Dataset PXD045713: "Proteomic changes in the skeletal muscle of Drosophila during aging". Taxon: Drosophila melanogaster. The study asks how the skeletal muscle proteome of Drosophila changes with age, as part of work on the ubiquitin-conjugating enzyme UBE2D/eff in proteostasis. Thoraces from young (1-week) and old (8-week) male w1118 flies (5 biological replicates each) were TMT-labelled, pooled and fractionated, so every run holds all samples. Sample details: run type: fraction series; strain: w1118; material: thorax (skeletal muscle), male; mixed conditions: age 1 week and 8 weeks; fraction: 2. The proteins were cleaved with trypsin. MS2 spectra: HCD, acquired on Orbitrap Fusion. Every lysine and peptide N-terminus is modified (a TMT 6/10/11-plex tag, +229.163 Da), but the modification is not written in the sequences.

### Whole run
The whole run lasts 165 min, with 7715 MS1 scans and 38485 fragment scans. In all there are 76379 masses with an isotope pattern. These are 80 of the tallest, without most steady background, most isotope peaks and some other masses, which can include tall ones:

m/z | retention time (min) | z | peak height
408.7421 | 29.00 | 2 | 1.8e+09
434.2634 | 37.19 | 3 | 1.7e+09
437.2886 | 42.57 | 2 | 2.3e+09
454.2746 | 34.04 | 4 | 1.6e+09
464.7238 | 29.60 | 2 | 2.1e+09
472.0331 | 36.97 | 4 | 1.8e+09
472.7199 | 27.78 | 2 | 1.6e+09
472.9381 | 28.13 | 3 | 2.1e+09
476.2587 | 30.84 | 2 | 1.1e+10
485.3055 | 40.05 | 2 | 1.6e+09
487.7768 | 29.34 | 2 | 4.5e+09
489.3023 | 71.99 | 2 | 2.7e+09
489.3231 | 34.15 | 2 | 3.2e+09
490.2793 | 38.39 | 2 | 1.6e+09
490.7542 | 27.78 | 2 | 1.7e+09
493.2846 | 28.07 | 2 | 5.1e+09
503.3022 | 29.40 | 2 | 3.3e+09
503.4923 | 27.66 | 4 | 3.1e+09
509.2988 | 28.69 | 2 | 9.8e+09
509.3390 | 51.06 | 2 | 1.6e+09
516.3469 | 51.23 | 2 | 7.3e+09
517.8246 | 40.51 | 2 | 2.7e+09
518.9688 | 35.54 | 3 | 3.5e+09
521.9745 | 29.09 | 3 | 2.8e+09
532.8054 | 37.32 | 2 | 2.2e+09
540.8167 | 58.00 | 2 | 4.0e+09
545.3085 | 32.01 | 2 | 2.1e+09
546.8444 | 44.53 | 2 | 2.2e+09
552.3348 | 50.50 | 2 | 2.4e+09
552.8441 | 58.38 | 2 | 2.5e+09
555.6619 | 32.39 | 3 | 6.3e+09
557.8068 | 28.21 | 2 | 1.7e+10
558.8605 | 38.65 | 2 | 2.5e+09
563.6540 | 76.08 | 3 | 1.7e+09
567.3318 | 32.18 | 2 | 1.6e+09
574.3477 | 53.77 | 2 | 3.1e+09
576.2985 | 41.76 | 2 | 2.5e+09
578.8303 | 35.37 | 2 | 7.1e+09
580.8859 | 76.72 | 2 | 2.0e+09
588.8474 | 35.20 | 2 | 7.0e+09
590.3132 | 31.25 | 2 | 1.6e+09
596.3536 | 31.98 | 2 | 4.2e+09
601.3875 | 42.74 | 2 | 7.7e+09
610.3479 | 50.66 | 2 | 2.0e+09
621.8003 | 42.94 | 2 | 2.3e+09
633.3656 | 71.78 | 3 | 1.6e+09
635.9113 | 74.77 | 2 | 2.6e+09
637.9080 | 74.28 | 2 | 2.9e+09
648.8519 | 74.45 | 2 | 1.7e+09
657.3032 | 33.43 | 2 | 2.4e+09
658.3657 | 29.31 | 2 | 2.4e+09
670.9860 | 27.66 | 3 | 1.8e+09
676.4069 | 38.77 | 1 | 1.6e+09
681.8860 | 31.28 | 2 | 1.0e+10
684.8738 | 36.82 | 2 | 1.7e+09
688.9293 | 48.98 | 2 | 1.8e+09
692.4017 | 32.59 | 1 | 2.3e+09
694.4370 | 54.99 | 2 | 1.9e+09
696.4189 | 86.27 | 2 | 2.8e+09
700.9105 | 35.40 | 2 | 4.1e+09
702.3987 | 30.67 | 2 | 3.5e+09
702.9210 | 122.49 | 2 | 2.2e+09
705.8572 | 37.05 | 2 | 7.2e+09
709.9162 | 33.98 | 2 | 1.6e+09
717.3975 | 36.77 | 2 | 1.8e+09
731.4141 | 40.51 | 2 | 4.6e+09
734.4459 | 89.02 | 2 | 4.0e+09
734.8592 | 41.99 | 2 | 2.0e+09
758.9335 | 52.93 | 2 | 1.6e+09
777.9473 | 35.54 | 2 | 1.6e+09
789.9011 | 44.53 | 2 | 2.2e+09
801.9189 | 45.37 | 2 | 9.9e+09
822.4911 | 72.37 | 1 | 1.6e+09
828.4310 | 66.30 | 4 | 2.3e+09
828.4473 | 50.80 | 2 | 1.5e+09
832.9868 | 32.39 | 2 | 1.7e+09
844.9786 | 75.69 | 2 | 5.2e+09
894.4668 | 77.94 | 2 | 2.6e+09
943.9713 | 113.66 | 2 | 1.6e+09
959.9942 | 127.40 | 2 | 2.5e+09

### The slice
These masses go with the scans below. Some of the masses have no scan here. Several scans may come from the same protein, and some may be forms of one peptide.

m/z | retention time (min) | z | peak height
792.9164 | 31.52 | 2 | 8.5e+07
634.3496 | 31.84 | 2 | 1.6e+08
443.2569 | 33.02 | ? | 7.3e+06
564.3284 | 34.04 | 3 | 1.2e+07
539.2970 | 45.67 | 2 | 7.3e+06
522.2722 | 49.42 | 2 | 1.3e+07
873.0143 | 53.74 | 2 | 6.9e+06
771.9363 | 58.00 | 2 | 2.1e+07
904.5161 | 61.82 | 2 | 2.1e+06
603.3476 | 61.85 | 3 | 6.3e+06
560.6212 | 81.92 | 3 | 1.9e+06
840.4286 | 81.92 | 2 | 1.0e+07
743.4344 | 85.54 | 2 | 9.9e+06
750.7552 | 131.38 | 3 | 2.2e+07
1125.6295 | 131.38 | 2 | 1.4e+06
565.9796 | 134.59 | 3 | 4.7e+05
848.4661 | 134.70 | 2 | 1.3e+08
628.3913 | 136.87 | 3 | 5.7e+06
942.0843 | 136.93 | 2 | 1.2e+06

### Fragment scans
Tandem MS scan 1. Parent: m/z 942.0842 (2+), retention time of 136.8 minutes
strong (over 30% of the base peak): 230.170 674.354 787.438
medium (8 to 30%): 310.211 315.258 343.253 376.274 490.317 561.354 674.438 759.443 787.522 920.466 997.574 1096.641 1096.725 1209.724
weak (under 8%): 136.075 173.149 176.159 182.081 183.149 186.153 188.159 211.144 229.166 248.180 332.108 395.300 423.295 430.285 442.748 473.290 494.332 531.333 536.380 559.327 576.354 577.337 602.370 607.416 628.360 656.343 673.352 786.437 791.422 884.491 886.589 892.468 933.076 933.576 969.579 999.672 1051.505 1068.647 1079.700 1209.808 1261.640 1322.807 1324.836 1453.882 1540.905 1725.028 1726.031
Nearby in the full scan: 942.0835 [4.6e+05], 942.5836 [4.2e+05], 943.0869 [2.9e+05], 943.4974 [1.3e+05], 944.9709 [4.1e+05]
Best hit: LSEDIPLVLIANK
P(correct): 99%
Competing matches: -
Explained peaks: IP-CO internal 183.15, IP internal 211.14, whole tag 230.17, PLV internal 310.21, a1 315.26, SED internal 332.11, b1 343.25, y1 376.27, IPLV internal 423.30, b2 430.29, y2-NH3 473.29, y2 490.32, a3 531.33, PLVLI internal 536.38, b3 559.33, y3 561.35, PLVLIA internal 607.42, b4-H2O 656.34, b4 674.35, y4 674.44, a5 759.44, b5 787.44, y5 787.52, b6 884.49, y6 886.59, precursor-H2O^2+ 933.08, precursor-NH3^2+ 933.58, a7 969.58, b7 997.57, y7 999.67, a8 1068.65, y8-NH3 1079.70, b8 1096.64, y8 1096.73, b9 1209.72, y9 1209.81, b10 1322.81, y10 1324.84, y11 1453.88, y12 1540.91

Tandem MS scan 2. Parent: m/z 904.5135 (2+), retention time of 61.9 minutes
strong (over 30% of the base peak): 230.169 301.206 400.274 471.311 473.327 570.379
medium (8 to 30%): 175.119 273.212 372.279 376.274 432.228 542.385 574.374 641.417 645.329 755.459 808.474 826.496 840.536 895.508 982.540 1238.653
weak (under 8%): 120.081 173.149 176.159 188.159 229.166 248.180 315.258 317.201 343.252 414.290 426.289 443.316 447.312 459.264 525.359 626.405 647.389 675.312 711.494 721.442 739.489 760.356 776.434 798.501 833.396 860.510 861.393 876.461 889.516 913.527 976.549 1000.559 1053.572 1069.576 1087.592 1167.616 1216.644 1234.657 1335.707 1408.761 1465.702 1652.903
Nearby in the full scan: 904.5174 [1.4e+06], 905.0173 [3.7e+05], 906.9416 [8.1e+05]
Best hit: AVAVANASSSFTPK
P(correct): 90%
Competing matches: -
Explained peaks: Imm-F 120.08, whole tag 230.17, a1 273.21, b1 301.21, a2 372.28, y1 376.27, b2 400.27, a3 443.32, b3 471.31, y2 473.33, a4 542.39, b4 570.38, y3 574.37, b5 641.42, y4 721.44, b6 755.46, a7 798.50, y5 808.47, b7 826.50, y6 895.51, b8 913.53, y7 982.54, b9 1000.56, y8 1053.57, b10-H2O 1069.58, b10 1087.59, y9 1167.62, b11-H2O 1216.64, b11 1234.66, y10 1238.65, b12 1335.71, y12 1408.76

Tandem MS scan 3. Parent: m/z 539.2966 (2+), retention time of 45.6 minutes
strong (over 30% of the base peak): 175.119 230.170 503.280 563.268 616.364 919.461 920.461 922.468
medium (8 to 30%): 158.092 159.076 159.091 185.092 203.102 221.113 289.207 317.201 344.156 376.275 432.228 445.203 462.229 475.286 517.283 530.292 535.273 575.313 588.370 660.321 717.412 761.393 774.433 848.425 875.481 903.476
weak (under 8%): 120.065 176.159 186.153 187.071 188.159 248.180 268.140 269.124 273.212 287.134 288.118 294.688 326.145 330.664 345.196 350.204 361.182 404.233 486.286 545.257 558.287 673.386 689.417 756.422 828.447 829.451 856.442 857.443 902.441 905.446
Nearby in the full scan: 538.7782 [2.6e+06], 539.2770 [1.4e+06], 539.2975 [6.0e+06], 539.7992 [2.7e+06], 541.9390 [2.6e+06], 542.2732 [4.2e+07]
Best hit: SWLTGER
P(correct): 99%
Competing matches: -
Explained peaks: y1-NH3 158.09, Imm-W 159.09, y1 175.12, whole tag 230.17, y2-NH3 287.13, TGE internal 288.12, a1 289.21, b1 317.20, y3-NH3 344.16, y3 361.18, y4-NH3 445.20, y4 462.23, a2 475.29, b2 503.28, precursor-H2O^2+ 530.29, y5-NH3 558.29, y5 575.31, a3 588.37, b3 616.36, a4 689.42, b4 717.41, b5-H2O 756.42, y6 761.39, b5 774.43, a6 875.48, b6 903.48

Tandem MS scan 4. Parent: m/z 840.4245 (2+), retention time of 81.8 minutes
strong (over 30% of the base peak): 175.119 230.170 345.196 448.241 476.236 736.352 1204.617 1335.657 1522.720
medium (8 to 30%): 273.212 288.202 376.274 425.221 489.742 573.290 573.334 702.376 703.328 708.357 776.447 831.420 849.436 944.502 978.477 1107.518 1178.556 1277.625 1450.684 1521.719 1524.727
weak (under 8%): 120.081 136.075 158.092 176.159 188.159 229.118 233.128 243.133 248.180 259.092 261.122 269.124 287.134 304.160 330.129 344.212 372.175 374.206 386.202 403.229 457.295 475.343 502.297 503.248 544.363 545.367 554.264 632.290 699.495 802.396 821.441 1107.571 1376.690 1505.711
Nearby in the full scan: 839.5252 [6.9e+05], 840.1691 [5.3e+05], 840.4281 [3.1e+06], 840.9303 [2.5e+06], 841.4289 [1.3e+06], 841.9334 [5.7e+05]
Best hit: DMPYLEEAVVER
P(correct): 99%
Competing matches: -
Explained peaks: Imm-Y 136.08, y1-NH3 158.09, y1 175.12, VE internal 229.12, whole tag 230.17, PY-CO internal 233.13, LE internal 243.13, EE internal 259.09, PY internal 261.12, y2-NH3 287.13, y2 304.16, EEA internal 330.13, b1 345.20, LEE internal 372.18, PYL internal 374.21, y3-NH3 386.20, y3 403.23, a2 448.24, b2 476.24, y4 502.30, PYLE internal 503.25, b3 573.29, y5 573.33, PYLEE internal 632.29, y6 702.38, PYLEEA internal 703.33, a4 708.36, b4 736.35, a5 821.44, y7 831.42, b5 849.44, y8 944.50, b6 978.48, b7 1107.52, y9 1107.57, b8 1178.56, y10 1204.62, b9 1277.63, y11 1335.66, b10 1376.69

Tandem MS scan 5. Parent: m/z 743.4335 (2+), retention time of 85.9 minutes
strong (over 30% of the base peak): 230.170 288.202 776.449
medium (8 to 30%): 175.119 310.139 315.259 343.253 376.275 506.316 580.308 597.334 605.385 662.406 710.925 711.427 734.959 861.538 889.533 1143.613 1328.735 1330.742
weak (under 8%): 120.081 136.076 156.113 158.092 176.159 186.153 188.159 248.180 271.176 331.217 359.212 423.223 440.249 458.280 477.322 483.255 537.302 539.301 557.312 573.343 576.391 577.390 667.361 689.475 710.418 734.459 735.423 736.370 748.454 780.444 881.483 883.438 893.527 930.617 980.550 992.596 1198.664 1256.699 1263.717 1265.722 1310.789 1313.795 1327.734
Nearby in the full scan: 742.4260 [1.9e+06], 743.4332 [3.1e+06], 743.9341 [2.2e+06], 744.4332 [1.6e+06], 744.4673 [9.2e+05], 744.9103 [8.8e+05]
Best hit: IYVGNLPPDIR
P(correct): 99%
Competing matches: -
Explained peaks: Imm-Y 136.08, y1-NH3 158.09, y1 175.12, whole tag 230.17, y2-NH3 271.18, y2 288.20, PPD internal 310.14, a1 315.26, b1 343.25, LPPD internal 423.22, y4-NH3 483.26, b2 506.32, a3 577.39, y5-NH3 580.31, y5 597.33, b3 605.39, b4 662.41, y6 710.42, a5 748.45, b5 776.45, a6 861.54, y8 881.48, b6 889.53, y9 980.55, y10 1143.61, b9 1198.66

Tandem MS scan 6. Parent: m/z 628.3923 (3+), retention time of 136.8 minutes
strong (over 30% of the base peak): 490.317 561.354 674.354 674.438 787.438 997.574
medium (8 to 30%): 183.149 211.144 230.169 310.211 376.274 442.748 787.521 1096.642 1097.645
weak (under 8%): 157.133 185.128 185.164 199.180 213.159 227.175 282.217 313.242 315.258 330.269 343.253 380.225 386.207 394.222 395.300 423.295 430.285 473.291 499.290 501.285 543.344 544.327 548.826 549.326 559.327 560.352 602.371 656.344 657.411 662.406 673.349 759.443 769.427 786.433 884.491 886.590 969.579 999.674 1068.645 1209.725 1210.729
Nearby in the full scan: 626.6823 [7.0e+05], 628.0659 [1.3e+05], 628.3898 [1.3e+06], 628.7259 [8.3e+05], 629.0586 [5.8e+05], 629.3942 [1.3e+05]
The same neutral mass as scan 1, at another charge and at about the same time. The peaks in common include scan 1's b9, y1, y2, y3, y4, y5, y6 and y7.
Best hit: LSEDIPLVLIANK
P(correct): 99%
Competing matches: -
Explained peaks: IA-CO internal 157.13, IP-CO internal 183.15, IA internal 185.13, LV-CO internal 185.16, LI-CO internal 199.18, IP internal 211.14, LV internal 213.16, LI internal 227.18, whole tag 230.17, PLV internal 310.21, a1 315.26, b1 343.25, y1 376.27, IPLV internal 423.30, b2 430.29, y2-NH3 473.29, y2 490.32, y3-H2O 543.34, y3-NH3 544.33, b3 559.33, y3 561.35, b4-H2O 656.34, y4-NH3 657.41, b4 674.35, y4 674.44, a5 759.44, b5-H2O 769.43, b5 787.44, y5 787.52, b6 884.49, y6 886.59, a7 969.58, b7 997.57, y7 999.67, a8 1068.65, b8 1096.64, b8 isotope 1097.65, b9 1209.73, b9 isotope 1210.73

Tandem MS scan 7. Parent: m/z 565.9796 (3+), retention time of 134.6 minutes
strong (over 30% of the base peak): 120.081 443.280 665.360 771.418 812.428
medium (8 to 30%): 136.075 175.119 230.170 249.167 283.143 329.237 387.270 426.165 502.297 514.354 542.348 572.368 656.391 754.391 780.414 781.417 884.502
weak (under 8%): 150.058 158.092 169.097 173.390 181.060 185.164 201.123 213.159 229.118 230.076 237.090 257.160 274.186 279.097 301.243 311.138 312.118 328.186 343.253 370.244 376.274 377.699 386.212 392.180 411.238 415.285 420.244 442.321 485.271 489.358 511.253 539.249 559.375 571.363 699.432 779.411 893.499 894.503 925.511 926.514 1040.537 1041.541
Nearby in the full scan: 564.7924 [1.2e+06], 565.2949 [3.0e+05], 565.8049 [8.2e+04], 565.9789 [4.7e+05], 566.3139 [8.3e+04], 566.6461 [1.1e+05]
Best hit: VNVNDIFYDLVR
P(correct): 99%
Competing matches: -
Explained peaks: Imm-F 120.08, Imm-Y 136.08, y1-NH3 158.09, y1 175.12, LV-CO internal 185.16, DI-CO internal 201.12, LV internal 213.16, DI internal 229.12, ND internal 230.08, whole tag 230.17, y2-NH3 257.16, y2 274.19, YD internal 279.10, FY-CO internal 283.14, a1 301.24, FY internal 311.14, DLV internal 328.19, b1 329.24, y3-NH3 370.24, y3 387.27, YDL internal 392.18, a2 415.29, FYD internal 426.17, b2 443.28, y4-NH3 485.27, y4 502.30, a3 514.35, DIFY internal 539.25, b3 542.35, b4 656.39, y5 665.36, b5-NH3 754.39, b5 771.42, y6 812.43, b6 884.50, y7 925.51, y7 isotope 926.51, y8 1040.54, y8 isotope 1041.54

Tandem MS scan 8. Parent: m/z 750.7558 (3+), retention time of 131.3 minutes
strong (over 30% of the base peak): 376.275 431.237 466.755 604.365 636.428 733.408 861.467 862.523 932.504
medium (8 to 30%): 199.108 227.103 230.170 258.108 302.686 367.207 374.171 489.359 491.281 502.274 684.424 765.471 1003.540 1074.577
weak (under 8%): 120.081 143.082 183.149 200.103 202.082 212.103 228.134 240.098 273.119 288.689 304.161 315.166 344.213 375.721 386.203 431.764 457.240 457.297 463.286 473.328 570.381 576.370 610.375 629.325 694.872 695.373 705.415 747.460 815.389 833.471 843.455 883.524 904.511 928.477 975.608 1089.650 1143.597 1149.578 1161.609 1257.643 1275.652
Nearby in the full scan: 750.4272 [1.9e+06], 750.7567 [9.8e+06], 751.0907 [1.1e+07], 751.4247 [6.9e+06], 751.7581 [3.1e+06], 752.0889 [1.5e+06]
Best hit: NFLEQAAASNLPEFLK
P(correct): 99%
Competing matches: -
Explained peaks: Imm-F 120.08, AA internal 143.08, PE-CO internal 199.11, QA internal 200.10, SN internal 202.08, PE internal 227.10, NL internal 228.13, whole tag 230.17, EQ-H2O internal 240.10, EQ internal 258.11, ASN internal 273.12, SNL internal 315.17, b1 344.21, PEF internal 374.17, y1 376.28, ASNL internal 386.20, y5^2+ 431.76, a2 463.29, y2 489.36, b2 491.28, a3 576.37, b3 604.37, y3 636.43, a4 705.42, b4 733.41, y4-H2O 747.46, y4 765.47, a5 833.47, b5-H2O 843.46, b5 861.47, y5 862.52, a6 904.51, b6 932.50, y6 975.61, b7 1003.54, b8 1074.58, y7 1089.65, b9-H2O 1143.60, b9 1161.61, b10-H2O 1257.64, b10 1275.65

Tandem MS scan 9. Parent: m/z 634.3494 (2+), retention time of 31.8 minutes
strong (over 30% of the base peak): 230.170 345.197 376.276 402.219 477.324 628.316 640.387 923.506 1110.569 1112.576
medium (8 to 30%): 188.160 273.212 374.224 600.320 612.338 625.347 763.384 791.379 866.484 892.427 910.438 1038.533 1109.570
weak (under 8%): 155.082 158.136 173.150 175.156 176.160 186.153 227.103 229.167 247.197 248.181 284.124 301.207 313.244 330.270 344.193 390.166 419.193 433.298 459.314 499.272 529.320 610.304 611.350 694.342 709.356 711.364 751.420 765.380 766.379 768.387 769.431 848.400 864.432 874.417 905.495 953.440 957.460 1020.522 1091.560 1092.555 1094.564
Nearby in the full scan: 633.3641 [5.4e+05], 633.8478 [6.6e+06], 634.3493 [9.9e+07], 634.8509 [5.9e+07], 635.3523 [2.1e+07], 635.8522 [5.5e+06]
Best hit: DGPEYTK
P(correct): 99%
Competing matches: -
Explained peaks: GP internal 155.08, PE internal 227.10, whole tag 230.17, GPE internal 284.12, b1 345.20, a2 374.22, y1 376.28, PEY internal 390.17, b2 402.22, y2-H2O 459.31, y2 477.32, b3 499.27, a4 600.32, b4-H2O 610.30, precursor-H2O^2+ 625.35, b4 628.32, y3 640.39, y4-H2O 751.42, a5 763.38, y4 769.43, b5 791.38, a6 864.43, y5 866.48, b6-H2O 874.42, b6 892.43, y6-H2O 905.50, y6 923.51

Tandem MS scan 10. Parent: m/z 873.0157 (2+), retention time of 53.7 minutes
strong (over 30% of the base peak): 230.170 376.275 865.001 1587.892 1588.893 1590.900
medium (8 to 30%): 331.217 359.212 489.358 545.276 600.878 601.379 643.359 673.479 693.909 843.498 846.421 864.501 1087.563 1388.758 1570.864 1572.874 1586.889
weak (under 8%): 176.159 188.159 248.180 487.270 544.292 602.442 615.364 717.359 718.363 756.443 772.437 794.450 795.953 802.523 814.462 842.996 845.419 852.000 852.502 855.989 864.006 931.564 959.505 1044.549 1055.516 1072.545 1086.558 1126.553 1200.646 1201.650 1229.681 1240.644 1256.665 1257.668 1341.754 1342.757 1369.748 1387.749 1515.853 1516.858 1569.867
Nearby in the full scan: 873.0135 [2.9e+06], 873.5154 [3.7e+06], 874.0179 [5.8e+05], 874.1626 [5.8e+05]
Best hit: EGELREEALIK
P(correct): 99%
Competing matches: -
Explained peaks: whole tag 230.17, a1 331.22, b1 359.21, y1 376.28, y2 489.36, b3 545.28, y8^2+ 600.88, y8^2+ isotope 601.38, y3 602.44, y4 673.48, y10^2+ 693.91, y5 802.52, b5 814.46, precursor-H2O^2+ 864.01, precursor-NH3^2+ 864.50, precursor-NH3^2+ isotope 865.00, y6 931.56, a7 1044.55, b7-NH3 1055.52, b7 1072.55, b8-NH3 1126.55, b9 1256.67, b9 isotope 1257.67, a10 1341.75, a10 isotope 1342.76, b10 1369.75

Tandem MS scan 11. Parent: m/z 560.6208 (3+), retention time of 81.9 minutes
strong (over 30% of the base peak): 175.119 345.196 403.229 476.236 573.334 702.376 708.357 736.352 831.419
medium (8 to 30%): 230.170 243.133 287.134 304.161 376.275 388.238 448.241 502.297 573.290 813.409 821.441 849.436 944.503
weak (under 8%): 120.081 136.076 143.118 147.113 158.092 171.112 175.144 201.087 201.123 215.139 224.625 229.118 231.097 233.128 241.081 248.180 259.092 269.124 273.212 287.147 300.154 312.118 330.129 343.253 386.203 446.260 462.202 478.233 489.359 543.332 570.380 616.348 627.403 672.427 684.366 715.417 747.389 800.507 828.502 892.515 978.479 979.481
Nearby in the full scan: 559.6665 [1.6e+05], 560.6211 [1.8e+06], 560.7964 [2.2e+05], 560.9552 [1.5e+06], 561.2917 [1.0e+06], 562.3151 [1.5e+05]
Same neutral mass as scan 4, at another charge and at about the same time. The peaks in common include scan 4's y1, y2, y3, y4, y5, y6, y7 and y8.
Best hit: DMPYLEEAVVER
P(correct): 99%
Competing matches: -
Explained peaks: Imm-Y 136.08, AV-CO internal 143.12, y1-NH3 158.09, AV internal 171.11, y1 175.12, EA internal 201.09, VE-CO internal 201.12, LE-CO internal 215.14, VE internal 229.12, whole tag 230.17, EE-CO internal 231.10, EE-H2O internal 241.08, LE internal 243.13, EE internal 259.09, y2-NH3 287.13, EAV internal 300.15, y2 304.16, EEA-H2O internal 312.12, EEA internal 330.13, b1 345.20, y3-NH3 386.20, y3 403.23, a2 448.24, b2 476.24, y4 502.30, b3 573.29, y5 573.33, y6-H2O 684.37, y6 702.38, a4 708.36, b4 736.35, y7-H2O 813.41, a5 821.44, y7 831.42, b5 849.44, y8 944.50, b6 978.48, b6 isotope 979.48

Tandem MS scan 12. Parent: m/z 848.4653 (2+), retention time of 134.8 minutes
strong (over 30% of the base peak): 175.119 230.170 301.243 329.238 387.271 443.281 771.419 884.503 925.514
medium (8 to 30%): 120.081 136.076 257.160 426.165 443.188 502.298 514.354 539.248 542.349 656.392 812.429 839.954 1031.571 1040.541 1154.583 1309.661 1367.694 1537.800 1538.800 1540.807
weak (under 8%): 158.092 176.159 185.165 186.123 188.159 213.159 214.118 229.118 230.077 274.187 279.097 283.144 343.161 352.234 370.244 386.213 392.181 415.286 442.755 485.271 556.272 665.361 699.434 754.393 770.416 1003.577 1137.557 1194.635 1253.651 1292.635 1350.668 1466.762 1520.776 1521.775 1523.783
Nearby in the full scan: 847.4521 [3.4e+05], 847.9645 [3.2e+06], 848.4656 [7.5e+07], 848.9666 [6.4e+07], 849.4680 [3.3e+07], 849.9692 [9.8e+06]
The same neutral mass as scan 7, at another charge and at about the same time. The peaks in common include that scan's y1, y2, y3, y4, y5, y6, y7 and y8.
Best hit: VNVNDIFYDLVR
P(correct): 99%
Competing matches: -
Explained peaks: Imm-F 120.08, Imm-Y 136.08, y1-NH3 158.09, y1 175.12, LV-CO internal 185.17, NV-CO internal 186.12, LV internal 213.16, NV internal 214.12, DI internal 229.12, ND internal 230.08, whole tag 230.17, y2-NH3 257.16, y2 274.19, YD internal 279.10, a1 301.24, b1 329.24, NDI internal 343.16, y3-NH3 370.24, y3 387.27, YDL internal 392.18, a2 415.29, FYD internal 426.17, NVND internal 443.19, b2 443.28, y4-NH3 485.27, y4 502.30, a3 514.35, DIFY internal 539.25, b3 542.35, b4 656.39, y5 665.36, b5-NH3 754.39, b5 771.42, y6 812.43, precursor-NH3^2+ 839.95, b6 884.50, y7 925.51, a7 1003.58, b7 1031.57, y8 1040.54, y9-NH3 1137.56, y9 1154.58, b8 1194.64, y10 1253.65, b9-NH3 1292.64, b9 1309.66, y11-NH3 1350.67, y11 1367.69

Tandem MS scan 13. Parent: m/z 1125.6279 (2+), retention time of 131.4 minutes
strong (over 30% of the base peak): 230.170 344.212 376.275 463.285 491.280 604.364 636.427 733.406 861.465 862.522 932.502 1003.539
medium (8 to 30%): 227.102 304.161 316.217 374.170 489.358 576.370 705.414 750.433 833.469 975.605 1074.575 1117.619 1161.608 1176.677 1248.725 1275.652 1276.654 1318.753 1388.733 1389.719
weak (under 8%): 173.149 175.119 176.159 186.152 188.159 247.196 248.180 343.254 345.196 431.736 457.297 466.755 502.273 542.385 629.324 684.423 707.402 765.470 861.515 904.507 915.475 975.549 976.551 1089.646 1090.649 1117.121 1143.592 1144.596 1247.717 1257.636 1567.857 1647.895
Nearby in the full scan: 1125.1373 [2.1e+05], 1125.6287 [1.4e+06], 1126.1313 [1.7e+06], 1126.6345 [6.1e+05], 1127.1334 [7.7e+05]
The same neutral mass as scan 8, at another charge and at about the same time. Shared peaks include scan 8's b10, y1, y2, y3, y4, y5, y6 and y7.
Best hit: NFLEQAAASNLPEFLK
P(correct): 99%
Competing matches: -
Explained peaks: PE internal 227.10, whole tag 230.17, a1 316.22, b1 344.21, PEF internal 374.17, y1 376.28, a2 463.29, y2 489.36, b2 491.28, a3 576.37, b3 604.36, y3 636.43, a4 705.41, b4 733.41, y4 765.47, a5 833.47, b5 861.47, y5 862.52, a6 904.51, b6-NH3 915.48, b6 932.50, a7 975.55, y6 975.61, b7 1003.54, b8 1074.58, y7 1089.65, y7 isotope 1090.65, precursor-NH3^2+ 1117.12, precursor-NH3^2+ isotope 1117.62, b9-H2O 1143.59, b9-H2O isotope 1144.60, b9 1161.61, y8 1176.68, y9 1247.72, y9 isotope 1248.73, b10-H2O 1257.64, b10 1275.65, b10 isotope 1276.65, y10 1318.75, b11 1388.73

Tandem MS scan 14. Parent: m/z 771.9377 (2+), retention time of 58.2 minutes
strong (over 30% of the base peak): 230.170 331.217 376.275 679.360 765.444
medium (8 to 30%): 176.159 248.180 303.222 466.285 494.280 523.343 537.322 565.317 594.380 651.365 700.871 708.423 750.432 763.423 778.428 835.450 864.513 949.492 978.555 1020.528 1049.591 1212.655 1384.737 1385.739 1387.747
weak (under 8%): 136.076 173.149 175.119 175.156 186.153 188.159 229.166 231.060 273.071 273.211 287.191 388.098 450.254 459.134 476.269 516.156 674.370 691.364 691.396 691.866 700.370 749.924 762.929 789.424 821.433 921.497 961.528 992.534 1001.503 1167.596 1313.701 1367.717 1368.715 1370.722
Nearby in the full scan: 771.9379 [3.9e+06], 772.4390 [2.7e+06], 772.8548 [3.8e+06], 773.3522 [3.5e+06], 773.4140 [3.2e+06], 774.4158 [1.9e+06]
Best hit: TYANVGNAFK
P(correct): 99%
Competing matches: -
Explained peaks: Imm-Y 136.08, whole tag 230.17, a1 303.22, b1 331.22, y1 376.28, a2 466.29, b2-H2O 476.27, b2 494.28, y2 523.34, a3 537.32, b3 565.32, y3 594.38, a4 651.37, b4 679.36, y4-NH3 691.40, y4 708.42, a5 750.43, precursor-H2O^2+ 762.93, precursor-NH3^2+ 763.42, y5 765.44, b5 778.43, b6 835.45, y6 864.51, a7 921.50, b7 949.49, y7-NH3 961.53, y7 978.56, a8 992.53, b8 1020.53, y8 1049.59, b9 1167.60, y9 1212.66

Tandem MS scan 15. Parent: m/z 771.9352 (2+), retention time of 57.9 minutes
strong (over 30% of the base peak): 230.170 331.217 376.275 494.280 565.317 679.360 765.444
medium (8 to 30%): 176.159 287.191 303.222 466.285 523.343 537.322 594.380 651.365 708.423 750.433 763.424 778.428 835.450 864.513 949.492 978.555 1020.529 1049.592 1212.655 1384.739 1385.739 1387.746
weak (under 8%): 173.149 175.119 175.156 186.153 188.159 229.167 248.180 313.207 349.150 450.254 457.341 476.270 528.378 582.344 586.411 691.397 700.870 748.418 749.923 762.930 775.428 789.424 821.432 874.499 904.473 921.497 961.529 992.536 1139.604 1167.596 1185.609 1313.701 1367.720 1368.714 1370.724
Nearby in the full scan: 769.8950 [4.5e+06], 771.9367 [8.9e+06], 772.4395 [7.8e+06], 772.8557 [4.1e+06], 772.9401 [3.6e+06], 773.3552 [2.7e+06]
The same precursor as scan 14 and at about the same time. Shared peaks include that scan's y2, y3, y4, y5, y6, y7, y8 and y9.
Best hit: TYANVGNAFK
P(correct): 99%
Competing matches: -
Explained peaks: whole tag 230.17, a1 303.22, b1 331.22, YAN internal 349.15, y1 376.28, a2 466.29, b2-H2O 476.27, b2 494.28, y2 523.34, a3 537.32, b3 565.32, y3 594.38, a4 651.37, b4 679.36, y4-NH3 691.40, y4 708.42, y5-NH3 748.42, a5 750.43, precursor-H2O^2+ 762.93, precursor-NH3^2+ 763.42, y5 765.44, b5 778.43, b6 835.45, y6 864.51, a7 921.50, b7 949.49, y7-NH3 961.53, y7 978.56, a8 992.54, b8 1020.53, y8 1049.59, a9 1139.60, b9 1167.60, y9 1212.66

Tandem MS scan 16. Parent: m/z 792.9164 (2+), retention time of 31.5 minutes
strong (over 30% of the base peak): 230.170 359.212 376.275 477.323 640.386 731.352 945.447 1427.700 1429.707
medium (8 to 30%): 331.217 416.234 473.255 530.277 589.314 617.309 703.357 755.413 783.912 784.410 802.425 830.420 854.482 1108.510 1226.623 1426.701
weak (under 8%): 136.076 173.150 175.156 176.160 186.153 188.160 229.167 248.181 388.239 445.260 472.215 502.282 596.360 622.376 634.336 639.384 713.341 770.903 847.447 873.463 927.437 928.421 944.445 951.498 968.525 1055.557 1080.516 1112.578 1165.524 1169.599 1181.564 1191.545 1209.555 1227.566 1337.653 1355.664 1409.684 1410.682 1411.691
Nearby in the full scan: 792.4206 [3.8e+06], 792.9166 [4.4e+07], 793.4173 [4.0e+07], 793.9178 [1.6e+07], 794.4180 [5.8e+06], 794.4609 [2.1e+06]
Best hit: EGGGSNVDYTK
P(correct): 99%
Competing matches: -
Explained peaks: Imm-Y 136.08, whole tag 230.17, a1 331.22, b1 359.21, y1 376.28, a2 388.24, b2 416.23, a3 445.26, b3 473.26, y2 477.32, a4 502.28, b4 530.28, a5 589.31, b5 617.31, y3-H2O 622.38, y3 640.39, a6 703.36, b6-H2O 713.34, b6 731.35, y4 755.41, precursor-H2O^2+ 783.91, precursor-NH3^2+ 784.41, a7 802.43, b7 830.42, y5 854.48, b8-H2O 927.44, b8-NH3 928.42, b8 945.45, y6-NH3 951.50, y6 968.53, y7 1055.56, a9 1080.52, b9 1108.51, y8 1112.58, y9 1169.60, a10 1181.56, b10-H2O 1191.55, b10 1209.56, y10 1226.62

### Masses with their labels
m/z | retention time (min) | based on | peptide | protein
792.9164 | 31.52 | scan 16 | EGGGSNVDYTK | bel
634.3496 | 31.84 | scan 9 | DGPEYTK | bel
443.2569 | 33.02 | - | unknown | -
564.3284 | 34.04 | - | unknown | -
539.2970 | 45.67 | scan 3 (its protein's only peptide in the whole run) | SWLTGER | moody (rests on one peptide)
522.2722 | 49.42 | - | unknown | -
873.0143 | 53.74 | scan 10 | EGELREEALIK | tacc
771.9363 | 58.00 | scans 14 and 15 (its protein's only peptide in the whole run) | TYANVGNAFK | Hacd2 (rests on one peptide)
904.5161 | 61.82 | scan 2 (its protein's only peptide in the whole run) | AVAVANASSSFTPK | row (rests on one peptide)
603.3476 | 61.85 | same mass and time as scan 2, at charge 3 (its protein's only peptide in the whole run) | AVAVANASSSFTPK | row (rests on one peptide)
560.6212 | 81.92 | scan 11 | DMPYLEEAVVER | tacc
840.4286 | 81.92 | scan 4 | DMPYLEEAVVER | tacc
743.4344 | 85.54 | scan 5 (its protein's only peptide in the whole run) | IYVGNLPPDIR | SF2 (rests on one peptide)
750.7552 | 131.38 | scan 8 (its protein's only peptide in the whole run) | NFLEQAAASNLPEFLK | Fs(2)Ket (rests on one peptide)
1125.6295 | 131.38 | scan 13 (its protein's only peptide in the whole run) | NFLEQAAASNLPEFLK | Fs(2)Ket (rests on one peptide)
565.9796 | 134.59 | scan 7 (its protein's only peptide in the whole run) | VNVNDIFYDLVR | Rap1 (rests on one peptide)
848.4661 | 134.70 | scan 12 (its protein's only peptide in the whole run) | VNVNDIFYDLVR | Rap1 (rests on one peptide)
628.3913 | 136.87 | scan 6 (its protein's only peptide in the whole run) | LSEDIPLVLIANK | Ric (rests on one peptide)
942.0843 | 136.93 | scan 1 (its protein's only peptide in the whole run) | LSEDIPLVLIANK | Ric (rests on one peptide)

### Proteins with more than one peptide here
- Scans 4, 10 and 11: 2 peptides of Transforming acidic coiled-coil protein, isoform K (tacc, A0A0B4JD97). These scans cover residues 668-679 and 1131-1141 of its 1322 residues.
- Scans 9 and 16: 2 peptides of ATP-dependent RNA helicase bel (bel, Q9VHP0). These scans cover residues 243-253 and 552-558 of its 798 residues.